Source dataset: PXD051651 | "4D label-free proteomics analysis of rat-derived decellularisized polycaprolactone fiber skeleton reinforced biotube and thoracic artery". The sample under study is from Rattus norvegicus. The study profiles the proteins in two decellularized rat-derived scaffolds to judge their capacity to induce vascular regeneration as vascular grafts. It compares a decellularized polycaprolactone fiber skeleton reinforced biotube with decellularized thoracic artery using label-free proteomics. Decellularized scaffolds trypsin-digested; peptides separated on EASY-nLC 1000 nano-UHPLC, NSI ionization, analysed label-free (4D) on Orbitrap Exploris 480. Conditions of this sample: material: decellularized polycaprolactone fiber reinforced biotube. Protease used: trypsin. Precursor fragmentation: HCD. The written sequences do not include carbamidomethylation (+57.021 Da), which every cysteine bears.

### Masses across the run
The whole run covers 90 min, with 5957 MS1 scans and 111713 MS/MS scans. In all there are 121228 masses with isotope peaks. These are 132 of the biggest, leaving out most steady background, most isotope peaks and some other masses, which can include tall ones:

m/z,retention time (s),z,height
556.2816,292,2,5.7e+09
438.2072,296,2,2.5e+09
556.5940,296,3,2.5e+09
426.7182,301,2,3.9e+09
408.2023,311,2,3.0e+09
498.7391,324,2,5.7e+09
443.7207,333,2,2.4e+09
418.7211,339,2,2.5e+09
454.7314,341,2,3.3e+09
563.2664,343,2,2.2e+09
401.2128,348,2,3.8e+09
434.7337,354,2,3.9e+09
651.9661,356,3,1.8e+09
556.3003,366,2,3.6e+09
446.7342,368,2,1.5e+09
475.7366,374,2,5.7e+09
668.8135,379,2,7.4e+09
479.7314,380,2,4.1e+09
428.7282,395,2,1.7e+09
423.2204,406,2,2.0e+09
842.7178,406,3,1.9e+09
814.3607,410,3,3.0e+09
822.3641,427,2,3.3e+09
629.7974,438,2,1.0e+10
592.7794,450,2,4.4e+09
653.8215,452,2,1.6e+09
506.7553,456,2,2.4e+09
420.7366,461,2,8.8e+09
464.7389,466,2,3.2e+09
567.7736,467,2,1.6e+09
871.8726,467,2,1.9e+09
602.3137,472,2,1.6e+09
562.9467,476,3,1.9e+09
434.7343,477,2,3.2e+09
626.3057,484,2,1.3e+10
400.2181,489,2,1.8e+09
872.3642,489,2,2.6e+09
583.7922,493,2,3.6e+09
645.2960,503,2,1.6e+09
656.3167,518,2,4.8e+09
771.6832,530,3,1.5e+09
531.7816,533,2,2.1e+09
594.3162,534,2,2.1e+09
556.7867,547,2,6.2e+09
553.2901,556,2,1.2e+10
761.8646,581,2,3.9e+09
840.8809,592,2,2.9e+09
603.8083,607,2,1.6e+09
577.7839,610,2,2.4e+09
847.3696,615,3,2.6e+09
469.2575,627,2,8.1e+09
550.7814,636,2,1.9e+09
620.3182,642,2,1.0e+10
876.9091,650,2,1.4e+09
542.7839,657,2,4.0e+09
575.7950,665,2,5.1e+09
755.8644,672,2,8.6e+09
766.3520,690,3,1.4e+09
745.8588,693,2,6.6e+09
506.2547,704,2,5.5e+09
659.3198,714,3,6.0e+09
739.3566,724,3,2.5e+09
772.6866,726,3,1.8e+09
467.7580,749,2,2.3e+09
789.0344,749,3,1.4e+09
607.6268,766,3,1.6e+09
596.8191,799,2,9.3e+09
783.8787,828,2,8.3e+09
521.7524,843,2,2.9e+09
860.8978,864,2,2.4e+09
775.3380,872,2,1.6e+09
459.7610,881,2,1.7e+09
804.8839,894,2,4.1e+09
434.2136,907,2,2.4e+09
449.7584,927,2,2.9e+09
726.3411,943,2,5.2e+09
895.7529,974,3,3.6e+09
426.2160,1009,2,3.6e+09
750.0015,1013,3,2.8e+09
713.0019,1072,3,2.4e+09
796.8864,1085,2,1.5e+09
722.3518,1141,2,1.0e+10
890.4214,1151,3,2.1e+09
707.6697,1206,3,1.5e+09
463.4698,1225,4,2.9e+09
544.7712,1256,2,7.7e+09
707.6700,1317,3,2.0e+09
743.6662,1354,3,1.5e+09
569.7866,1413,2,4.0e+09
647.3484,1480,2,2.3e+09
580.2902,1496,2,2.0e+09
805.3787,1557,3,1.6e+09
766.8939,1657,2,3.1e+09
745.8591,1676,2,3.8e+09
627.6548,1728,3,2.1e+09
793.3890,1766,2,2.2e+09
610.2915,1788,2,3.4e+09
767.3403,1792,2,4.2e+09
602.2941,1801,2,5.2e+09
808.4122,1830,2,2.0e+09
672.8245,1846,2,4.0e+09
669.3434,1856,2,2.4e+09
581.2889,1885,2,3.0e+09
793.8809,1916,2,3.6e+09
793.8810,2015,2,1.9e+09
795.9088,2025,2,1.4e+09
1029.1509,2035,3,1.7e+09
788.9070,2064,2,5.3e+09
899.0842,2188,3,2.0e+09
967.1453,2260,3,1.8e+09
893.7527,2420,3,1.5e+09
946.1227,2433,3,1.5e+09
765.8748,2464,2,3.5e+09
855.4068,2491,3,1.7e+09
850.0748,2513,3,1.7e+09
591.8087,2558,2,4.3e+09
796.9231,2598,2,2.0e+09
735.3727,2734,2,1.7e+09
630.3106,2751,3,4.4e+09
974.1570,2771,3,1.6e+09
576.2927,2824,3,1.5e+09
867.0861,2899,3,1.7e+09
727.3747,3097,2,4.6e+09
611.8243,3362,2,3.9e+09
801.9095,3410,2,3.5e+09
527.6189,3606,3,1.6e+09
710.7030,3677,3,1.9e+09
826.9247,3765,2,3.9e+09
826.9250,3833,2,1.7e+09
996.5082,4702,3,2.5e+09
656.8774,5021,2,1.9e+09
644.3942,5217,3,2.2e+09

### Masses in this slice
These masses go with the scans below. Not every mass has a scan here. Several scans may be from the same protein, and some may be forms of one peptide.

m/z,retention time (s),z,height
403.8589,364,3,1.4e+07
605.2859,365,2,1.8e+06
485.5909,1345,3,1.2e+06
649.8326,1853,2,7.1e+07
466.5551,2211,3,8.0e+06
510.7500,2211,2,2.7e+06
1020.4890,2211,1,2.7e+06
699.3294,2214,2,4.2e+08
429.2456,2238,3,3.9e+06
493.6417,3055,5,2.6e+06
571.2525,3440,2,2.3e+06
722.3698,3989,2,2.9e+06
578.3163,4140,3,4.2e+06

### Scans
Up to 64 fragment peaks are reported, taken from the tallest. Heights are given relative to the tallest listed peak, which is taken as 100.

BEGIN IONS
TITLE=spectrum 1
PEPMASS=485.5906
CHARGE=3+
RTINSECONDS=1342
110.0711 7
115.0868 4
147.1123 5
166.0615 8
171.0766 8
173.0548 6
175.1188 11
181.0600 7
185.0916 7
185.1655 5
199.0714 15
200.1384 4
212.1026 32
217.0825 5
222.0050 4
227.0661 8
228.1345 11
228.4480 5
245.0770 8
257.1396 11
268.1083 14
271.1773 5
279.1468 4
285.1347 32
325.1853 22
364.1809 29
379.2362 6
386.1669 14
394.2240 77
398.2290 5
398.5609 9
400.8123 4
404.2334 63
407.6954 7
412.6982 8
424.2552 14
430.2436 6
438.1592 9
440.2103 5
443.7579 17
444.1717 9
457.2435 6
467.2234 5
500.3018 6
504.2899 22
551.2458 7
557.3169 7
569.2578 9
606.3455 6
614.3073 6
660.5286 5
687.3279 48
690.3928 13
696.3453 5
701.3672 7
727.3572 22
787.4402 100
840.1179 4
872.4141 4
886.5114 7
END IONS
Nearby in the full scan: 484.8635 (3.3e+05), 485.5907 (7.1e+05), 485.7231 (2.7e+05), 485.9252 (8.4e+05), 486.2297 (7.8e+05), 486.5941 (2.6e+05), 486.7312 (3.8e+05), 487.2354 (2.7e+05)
Call: EDPNLVPSVSNKR, very high, 99%
Assignments: y1 175.1188, a2 217.0825, b2-H2O 227.0661, b2 245.0770, internal PNL 325.1853, y7 2+ 394.2240, y11 3+ 404.2334, internal PNLV 424.2552, b4-H2O 438.1592, y8 2+ 443.7579, y9 2+ 500.3018, y4 504.2899, b5-H2O 551.2458, y10 2+ 557.3169, b5 569.2578, y6 690.3928, y7 787.4402, y8 886.5114

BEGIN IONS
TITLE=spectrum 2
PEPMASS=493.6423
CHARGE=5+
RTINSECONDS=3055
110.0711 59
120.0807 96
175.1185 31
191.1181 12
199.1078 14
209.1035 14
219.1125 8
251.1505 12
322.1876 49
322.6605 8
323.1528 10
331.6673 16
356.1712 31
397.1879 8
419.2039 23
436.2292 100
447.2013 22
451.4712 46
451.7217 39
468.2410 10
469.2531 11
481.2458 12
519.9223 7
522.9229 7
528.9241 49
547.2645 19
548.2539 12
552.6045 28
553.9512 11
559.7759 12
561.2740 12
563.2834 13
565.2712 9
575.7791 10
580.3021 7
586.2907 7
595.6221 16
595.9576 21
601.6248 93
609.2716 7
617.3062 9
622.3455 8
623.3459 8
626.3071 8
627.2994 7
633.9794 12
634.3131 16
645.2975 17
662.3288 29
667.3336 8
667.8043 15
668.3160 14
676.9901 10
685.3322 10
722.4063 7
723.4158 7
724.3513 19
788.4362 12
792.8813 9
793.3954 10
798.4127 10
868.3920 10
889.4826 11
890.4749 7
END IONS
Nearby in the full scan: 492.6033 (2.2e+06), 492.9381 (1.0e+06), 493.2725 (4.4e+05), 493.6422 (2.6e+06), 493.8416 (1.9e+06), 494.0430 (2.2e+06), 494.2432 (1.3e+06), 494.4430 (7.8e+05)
Call: FAHLSELHCDKLHVDPENFR, very high, 99%
Assignments: immonium H 110.0711, immonium F 120.0807, y1 175.1185, a2 191.1181, internal AH 209.1035, b2 219.1125, internal HL 251.1505, y2 322.1876, y5-H2O 2+ 322.6605, y5-NH3 2+ 323.1528, y5 2+ 331.6673, b3 356.1712, y3-NH3 419.2039, y3 436.2292, b8 2+ 468.2410, b4 469.2531, y4-H2O 547.2645, b9 2+ 548.2539, b14 3+ 563.2834, y4 565.2712, b15 3+ 601.6248, b16 3+ 633.9794, b16 3+ M+1 634.3131, y5-NH3 645.2975, y5 662.3288, b17 3+ 676.9901, b6 685.3322, b7 798.4127

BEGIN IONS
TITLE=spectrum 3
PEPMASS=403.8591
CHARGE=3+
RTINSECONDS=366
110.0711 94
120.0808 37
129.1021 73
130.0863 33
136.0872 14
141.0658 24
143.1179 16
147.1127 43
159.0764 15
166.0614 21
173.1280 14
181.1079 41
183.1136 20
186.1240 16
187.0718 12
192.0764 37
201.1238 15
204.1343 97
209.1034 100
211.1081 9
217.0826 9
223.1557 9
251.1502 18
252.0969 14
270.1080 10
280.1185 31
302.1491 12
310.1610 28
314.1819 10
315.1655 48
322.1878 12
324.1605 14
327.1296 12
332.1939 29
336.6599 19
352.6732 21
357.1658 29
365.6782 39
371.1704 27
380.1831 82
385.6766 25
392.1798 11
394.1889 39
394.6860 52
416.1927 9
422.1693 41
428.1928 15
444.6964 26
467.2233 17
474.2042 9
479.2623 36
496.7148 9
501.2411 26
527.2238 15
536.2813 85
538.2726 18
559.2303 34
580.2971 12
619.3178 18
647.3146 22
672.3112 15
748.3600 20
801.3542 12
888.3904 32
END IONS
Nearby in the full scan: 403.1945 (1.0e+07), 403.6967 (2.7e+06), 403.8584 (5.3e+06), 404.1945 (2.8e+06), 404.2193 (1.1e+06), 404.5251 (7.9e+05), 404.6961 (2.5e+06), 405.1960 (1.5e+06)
Call: AHLSELHCDK, very high, 99%
Assignments: immonium H 110.0711, y1-H2O 129.1021, y1-NH3 130.0863, y1 147.1127, a2 181.1079, b2 209.1034, y4 2+ 280.1185, b3 322.1878, y5 2+ 336.6599, y9 3+ 380.1831, y6-H2O 2+ 392.1798, y3 422.1693, y7 2+ 444.6964, internal HLSE 467.2233, y8 2+ 501.2411, y4 559.2303, y5 672.3112, y6 801.3542, y7 888.3904

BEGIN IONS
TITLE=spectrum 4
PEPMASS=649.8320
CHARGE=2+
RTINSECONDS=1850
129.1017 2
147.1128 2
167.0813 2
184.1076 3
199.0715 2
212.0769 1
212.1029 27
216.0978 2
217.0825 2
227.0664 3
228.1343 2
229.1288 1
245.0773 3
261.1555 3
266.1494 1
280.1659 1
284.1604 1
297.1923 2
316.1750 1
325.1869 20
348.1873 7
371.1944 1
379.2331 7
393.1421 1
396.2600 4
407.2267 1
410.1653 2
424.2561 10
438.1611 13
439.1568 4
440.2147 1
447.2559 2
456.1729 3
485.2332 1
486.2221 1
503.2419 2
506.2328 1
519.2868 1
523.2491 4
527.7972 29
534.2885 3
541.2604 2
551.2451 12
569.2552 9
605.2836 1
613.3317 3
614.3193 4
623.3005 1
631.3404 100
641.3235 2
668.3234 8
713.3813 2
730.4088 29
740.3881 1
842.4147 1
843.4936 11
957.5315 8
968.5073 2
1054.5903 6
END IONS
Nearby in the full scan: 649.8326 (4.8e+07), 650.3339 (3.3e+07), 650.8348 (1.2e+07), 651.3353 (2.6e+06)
Against scan 1, the neutral mass is about 156.10 Da lighter. The peaks in common include that scan's b2 and b5. Moved by the same mass, divided by the ion's charge: that scan's y4 to 348.1873 (y3 here), y6 to 534.2885 (y5 here), y7 to 631.3404 (y6 here), y7 2+ to 316.1750 (y6 2+ here), y8 to 730.4088 (y7 here).
Call: EDPNLVPSVSNK, very high, 99%
Assignments: y1-H2O 129.1017, y1 147.1128, internal PN-CO 184.1076, internal PN 212.1029, a2 217.0825, b2-H2O 227.0664, internal NL 228.1343, b2 245.0773, y2 261.1555, internal VPS-H2O 266.1494, internal VPS 284.1604, y6 2+ 316.1750, internal PNL 325.1869, y3 348.1873, internal PSVS 371.1944, internal PNLV 424.2561, b4-H2O 438.1611, internal DPNL 440.2147, y4 447.2559, b4 456.1729, internal PSVSN 485.2332, y10-NH3 2+ 519.2868, y10 2+ 527.7972, y5 534.2885, a5 541.2604, b5-H2O 551.2451, b5 569.2552, y6-H2O 613.3317, y6-NH3 614.3193, y6 631.3404, precursor-NH3 2+ 641.3235, b6 668.3234, y7-NH3 713.3813, y7 730.4088, y8 843.4936, y9 957.5315, y10 1054.5903

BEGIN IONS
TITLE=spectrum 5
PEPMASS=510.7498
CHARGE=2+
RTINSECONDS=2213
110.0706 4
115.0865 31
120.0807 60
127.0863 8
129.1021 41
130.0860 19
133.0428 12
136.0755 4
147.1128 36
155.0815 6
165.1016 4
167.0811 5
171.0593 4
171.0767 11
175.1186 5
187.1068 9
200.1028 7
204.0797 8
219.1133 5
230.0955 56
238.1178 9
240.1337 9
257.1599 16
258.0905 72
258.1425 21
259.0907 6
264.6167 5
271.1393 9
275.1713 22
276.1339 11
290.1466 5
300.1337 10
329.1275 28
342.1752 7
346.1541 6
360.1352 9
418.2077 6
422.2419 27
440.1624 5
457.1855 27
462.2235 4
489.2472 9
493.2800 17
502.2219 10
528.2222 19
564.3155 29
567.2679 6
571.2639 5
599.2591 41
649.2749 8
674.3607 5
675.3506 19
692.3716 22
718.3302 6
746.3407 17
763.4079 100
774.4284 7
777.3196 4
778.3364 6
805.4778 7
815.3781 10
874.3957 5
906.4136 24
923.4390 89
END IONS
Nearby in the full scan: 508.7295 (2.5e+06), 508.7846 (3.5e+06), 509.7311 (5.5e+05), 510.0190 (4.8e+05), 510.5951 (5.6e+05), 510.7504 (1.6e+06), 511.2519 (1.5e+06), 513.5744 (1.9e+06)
Call: PCAQAAFQK, very high, 99%
Assignments: immonium F 120.0807, y1-H2O 129.1021, y1-NH3 130.0860, immonium C(cam) 133.0428, y1 147.1128, internal AQ 200.1028, internal AF 219.1133, a2 230.0955, y2-H2O 257.1599, b2 258.0905, y2-NH3 258.1425, internal AQA 271.1393, y2 275.1713, internal FQ 276.1339, b3 329.1275, internal AQAA 342.1752, internal CAQ 360.1352, internal QAAF 418.2077, y3 422.2419, b4-NH3 440.1624, b4 457.1855, y8 2+ 462.2235, y4 493.2800, b5 528.2222, y5 564.3155, a6 571.2639, b6 599.2591, y6-NH3 675.3506, y6 692.3716, y7 763.4079, b8 874.3957, y8-NH3 906.4136, y8 923.4390

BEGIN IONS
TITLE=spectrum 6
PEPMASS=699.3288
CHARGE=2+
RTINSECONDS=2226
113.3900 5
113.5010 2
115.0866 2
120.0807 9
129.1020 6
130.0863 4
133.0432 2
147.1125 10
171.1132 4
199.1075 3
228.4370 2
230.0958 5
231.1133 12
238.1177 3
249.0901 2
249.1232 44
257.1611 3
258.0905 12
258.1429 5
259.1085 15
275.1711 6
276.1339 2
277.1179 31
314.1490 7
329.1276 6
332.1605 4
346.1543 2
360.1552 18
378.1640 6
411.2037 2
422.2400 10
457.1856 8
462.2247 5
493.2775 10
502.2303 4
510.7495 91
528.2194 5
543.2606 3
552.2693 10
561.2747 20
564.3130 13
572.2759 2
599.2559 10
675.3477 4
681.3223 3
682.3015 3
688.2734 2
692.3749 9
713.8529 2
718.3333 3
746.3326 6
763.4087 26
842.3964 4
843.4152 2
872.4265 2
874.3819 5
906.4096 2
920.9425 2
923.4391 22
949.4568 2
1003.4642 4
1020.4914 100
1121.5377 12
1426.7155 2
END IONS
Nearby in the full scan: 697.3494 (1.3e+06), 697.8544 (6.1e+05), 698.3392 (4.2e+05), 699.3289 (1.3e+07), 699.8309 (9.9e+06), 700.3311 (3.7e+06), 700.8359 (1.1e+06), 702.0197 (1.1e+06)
Relative to scan 5, this peptide measures about 377.16 Da heavier. Recurring here: scan 5's y2, y3, y4, y5, y6, y7, y8 and y8 2+.
Call: EFTPCAQAAFQK, very high, 99%
Assignments: immonium F 120.0807, y1-H2O 129.1020, y1-NH3 130.0863, immonium C(cam) 133.0432, y1 147.1125, internal TP-CO 171.1132, internal TP 199.1075, internal PC-CO 230.0958, a2 249.1232, y2-H2O 257.1611, internal PC 258.0905, y2-NH3 258.1429, b2-H2O 259.1085, y2 275.1711, internal FQ 276.1339, b2 277.1179, internal PCA 329.1276, b3-H2O 360.1552, b3 378.1640, y3 422.2400, internal PCAQ 457.1856, y8 2+ 462.2247, y4 493.2775, y9 2+ 510.7495, internal PCAQA 528.2194, y10-H2O 2+ 552.2693, y10 2+ 561.2747, y5 564.3130, internal PCAQAA 599.2559, y6-NH3 675.3477, b6-H2O 688.2734, y6 692.3749, y7 763.4087, y8-NH3 906.4096, y8 923.4391, y9-NH3 1003.4642, y9 1020.4914, y10 1121.5377

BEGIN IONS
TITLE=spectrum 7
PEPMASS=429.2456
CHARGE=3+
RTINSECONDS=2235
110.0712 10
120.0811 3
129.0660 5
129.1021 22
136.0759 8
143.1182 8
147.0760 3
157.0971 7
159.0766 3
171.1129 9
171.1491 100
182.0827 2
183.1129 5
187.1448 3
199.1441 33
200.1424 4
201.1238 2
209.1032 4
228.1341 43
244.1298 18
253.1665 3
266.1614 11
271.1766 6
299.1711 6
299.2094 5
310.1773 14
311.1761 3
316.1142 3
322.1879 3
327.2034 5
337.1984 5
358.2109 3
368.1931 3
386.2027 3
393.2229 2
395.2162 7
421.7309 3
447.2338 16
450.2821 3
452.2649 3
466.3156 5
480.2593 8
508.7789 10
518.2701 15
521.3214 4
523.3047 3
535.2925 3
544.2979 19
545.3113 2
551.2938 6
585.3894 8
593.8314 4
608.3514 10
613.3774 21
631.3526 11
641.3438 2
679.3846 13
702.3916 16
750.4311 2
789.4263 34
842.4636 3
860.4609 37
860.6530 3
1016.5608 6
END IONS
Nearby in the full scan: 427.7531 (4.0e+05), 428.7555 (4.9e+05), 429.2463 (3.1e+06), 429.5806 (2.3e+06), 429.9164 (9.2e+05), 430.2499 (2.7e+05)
Call: VVAGVASALAHKY, very high, 99%
Assignments: immonium H 110.0712, internal AG 129.0660, internal GV-CO 129.1021, immonium Y 136.0759, internal VA-CO 143.1182, y2-NH3 2+ 147.0760, internal GV 157.0971, internal AS 159.0766, internal VA 171.1129, a2 171.1491, y1 182.0827, b2 199.1441, internal AH 209.1032, internal VAG 228.1341, internal HK 266.1614, internal AGVA 299.1711, a4 299.2094, y2 310.1773, internal LAH 322.1879, b4 327.2034, internal AHK 337.1984, internal ALAH 393.2229, y7 2+ 395.2162, y8-H2O 2+ 421.7309, y3 447.2338, internal LAHK 450.2821, y10 2+ 508.7789, y4 518.2701, y11-H2O 2+ 535.2925, y11 2+ 544.2979, y12 2+ 593.8314, y5 631.3526, y6 702.3916, y7 789.4263, y8 860.4609, y10 1016.5608

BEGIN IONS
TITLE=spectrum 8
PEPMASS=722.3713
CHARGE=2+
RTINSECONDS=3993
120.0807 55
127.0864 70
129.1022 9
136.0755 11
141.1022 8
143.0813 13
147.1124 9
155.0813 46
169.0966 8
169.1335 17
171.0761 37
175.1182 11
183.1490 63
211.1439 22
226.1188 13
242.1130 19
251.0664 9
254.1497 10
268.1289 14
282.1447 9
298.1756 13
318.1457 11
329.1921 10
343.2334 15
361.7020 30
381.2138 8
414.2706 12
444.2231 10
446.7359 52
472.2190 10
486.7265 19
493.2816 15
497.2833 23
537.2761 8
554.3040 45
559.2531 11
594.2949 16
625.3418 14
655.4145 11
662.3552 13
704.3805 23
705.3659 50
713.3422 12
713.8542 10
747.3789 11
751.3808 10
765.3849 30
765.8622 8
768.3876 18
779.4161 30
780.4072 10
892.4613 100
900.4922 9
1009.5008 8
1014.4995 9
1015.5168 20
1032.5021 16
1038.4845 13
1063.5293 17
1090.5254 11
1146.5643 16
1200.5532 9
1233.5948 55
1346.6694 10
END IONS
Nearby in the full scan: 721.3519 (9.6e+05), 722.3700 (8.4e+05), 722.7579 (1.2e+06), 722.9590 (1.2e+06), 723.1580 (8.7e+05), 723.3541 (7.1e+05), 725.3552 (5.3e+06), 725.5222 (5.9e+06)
Call: PLSMDNMLQAPVK, very high, 99%
Assignments: y1-H2O 129.1022, y1 147.1124, a2 183.1490, b2 211.1439, b3 298.1756, y3 343.2334, y4 414.2706, y6 655.4145, precursor-NH3 2+ 713.8542, y8 900.4922, y9 1015.5168, y10 1146.5643, y11 1233.5948, y12 1346.6694

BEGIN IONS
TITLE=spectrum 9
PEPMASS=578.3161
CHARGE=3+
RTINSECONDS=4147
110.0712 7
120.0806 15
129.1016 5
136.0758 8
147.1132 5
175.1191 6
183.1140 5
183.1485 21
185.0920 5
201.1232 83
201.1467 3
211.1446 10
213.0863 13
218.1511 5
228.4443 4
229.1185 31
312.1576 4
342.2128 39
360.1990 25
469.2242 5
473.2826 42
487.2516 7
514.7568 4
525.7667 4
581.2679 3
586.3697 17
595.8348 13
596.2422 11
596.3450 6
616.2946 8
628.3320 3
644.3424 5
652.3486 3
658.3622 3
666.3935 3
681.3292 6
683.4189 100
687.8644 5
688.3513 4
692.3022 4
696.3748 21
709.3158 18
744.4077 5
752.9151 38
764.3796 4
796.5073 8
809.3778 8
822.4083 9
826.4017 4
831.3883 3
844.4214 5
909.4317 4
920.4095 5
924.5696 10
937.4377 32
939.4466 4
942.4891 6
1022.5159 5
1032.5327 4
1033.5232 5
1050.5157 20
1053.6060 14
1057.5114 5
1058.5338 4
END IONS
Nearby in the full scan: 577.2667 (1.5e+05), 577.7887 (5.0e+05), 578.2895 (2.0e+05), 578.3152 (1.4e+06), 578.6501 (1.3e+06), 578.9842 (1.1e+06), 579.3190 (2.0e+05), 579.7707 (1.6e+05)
Call: DLISNHEQLPILGQR, very high, 99%
Assignments: immonium H 110.0712, y1 175.1191, internal LP-CO 183.1485, a2 201.1232, internal LP 211.1446, b2 229.1185, y6 2+ 342.2128, y3 360.1990, b8 2+ 469.2242, y4 473.2826, b9 2+ 525.7667, y5 586.3697, y10 2+ 595.8348, y11-NH3 2+ 644.3424, y6-NH3 666.3935, y6 683.4189, y12-NH3 2+ 687.8644, y12 2+ 696.3748, y13-NH3 2+ 744.4077, y13 2+ 752.9151, y7 796.5073, b7 809.3778, b8-NH3 920.4095, y8 924.5696, b8 937.4377, b9 1050.5157, y9 1053.6060

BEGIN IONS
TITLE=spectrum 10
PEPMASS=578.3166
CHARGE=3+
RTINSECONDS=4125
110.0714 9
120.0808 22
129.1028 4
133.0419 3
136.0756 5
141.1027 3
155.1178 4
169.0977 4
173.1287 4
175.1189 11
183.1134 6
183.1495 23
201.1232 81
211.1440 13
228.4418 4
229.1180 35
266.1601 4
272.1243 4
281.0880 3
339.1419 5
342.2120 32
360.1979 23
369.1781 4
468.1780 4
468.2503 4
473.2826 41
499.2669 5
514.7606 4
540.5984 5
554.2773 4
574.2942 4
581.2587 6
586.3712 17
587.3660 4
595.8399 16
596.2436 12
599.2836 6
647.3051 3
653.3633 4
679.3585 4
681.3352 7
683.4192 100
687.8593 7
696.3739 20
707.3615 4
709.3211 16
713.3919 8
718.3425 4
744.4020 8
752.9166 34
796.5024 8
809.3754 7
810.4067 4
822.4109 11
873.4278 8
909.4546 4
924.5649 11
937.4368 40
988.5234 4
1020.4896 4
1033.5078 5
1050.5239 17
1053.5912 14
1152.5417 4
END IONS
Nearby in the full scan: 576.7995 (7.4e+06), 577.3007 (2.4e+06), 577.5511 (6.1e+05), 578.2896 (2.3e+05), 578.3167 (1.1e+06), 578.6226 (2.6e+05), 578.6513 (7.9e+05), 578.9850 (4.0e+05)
Same precursor as scan 9 and at about the same time. Recurring here: that scan's y6, y6 2+, y7, y8, y9, y10 2+, y12 2+ and y13 2+.
Call: DLISNHEQLPILGQR, very high, 99%
Assignments: immonium H 110.0714, y1 175.1189, internal LP-CO 183.1495, a2 201.1232, internal LP 211.1440, b2 229.1180, internal SNH 339.1419, y6 2+ 342.2120, y3 360.1979, y4 473.2826, b10 2+ 574.2942, y5 586.3712, y10 2+ 595.8399, y6 683.4192, y12-NH3 2+ 687.8593, y12 2+ 696.3739, b13-NH3 2+ 707.3615, y13-NH3 2+ 744.4020, y13 2+ 752.9166, y7 796.5024, b7 809.3754, y8 924.5649, b8 937.4368, b9-NH3 1033.5078, b9 1050.5239, y9 1053.5912

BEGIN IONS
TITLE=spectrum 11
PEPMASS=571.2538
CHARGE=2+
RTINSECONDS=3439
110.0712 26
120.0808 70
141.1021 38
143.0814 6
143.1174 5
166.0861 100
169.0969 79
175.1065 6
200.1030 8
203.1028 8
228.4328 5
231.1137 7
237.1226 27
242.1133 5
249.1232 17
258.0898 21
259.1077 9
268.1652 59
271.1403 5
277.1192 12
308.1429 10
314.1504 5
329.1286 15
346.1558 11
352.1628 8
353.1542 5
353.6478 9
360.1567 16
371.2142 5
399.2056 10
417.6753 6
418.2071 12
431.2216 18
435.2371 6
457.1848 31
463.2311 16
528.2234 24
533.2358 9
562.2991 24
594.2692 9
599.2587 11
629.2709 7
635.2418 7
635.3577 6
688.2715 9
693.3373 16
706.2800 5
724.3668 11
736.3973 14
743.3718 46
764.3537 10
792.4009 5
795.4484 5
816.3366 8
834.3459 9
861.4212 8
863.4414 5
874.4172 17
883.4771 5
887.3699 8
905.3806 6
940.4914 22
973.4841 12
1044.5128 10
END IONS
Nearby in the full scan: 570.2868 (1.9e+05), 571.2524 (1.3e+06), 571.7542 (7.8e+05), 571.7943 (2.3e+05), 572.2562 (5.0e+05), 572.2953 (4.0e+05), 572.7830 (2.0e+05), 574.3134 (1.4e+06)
Against scan 6, this peptide measures about 256.15 Da lighter. Shared peaks include scan 6's b2. Moved by the same mass: that scan's y3 to 166.0861 (y1 here), y4 to 237.1226 (y2 here), y9 to 764.3537 (y7 here).
Call: EFTPCAQAAF, very high, 99%
Assignments: immonium F 120.0808, y1 166.0861, y2 237.1226, a2 249.1232, b2-H2O 259.1077, internal AQA 271.1403, b2 277.1192, internal PCA 329.1286, b3-H2O 360.1567, y4-H2O 418.2071, internal PCAQ 457.1848, internal PCAQA 528.2234, internal PCAQAA 599.2587, b5 635.2418, b6-H2O 688.2715, b6 706.2800, y7 764.3537, b7-H2O 816.3366, b7 834.3459, b8-H2O 887.3699, b8 905.3806

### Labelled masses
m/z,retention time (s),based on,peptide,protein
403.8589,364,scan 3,AHLSELHCDK,Hbb (or a close relative)
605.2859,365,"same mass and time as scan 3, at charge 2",AHLSELHCDK,Hbb (or a close relative)
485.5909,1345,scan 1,EDPNLVPSVSNKR,Cox5b
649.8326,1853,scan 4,EDPNLVPSVSNK,Cox5b
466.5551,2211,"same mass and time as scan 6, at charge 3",EFTPCAQAAFQK,Hbb (or a close relative)
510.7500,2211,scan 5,PCAQAAFQK,Hbb (or a close relative)
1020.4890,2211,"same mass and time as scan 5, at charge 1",PCAQAAFQK,Hbb (or a close relative)
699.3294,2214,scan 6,EFTPCAQAAFQK,Hbb (or a close relative)
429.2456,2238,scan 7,VVAGVASALAHKY,Hbb (or a close relative)
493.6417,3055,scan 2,FAHLSELHCDKLHVDPENFR,Hbb (or a close relative)
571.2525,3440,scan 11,EFTPCAQAAF,Hbb (or a close relative)
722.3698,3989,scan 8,PLSMDNMLQAPVK,Cd74
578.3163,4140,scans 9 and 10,DLISNHEQLPILGQR,Cd74

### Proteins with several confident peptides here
- Scans 1 and 4: 2 peptides of Cytochrome c oxidase subunit 5B, mitochondrial (Cox5b, P12075). These scans cover residues 75-87 of its 129 residues.
- Scans 2, 3, 5, 6, 7 and 11: 6 peptides of Hemoglobin subunit beta-1 (Hbb, P02091). These scans cover residues 86-105 and 122-146 of its 147 residues. Each could also come from a close relative.
- Scans 8, 9 and 10: 2 peptides of H-2 class II histocompatibility antigen gamma chain (Cd74, P10247). These scans cover residues 6-20 and 101-113 of its 280 residues.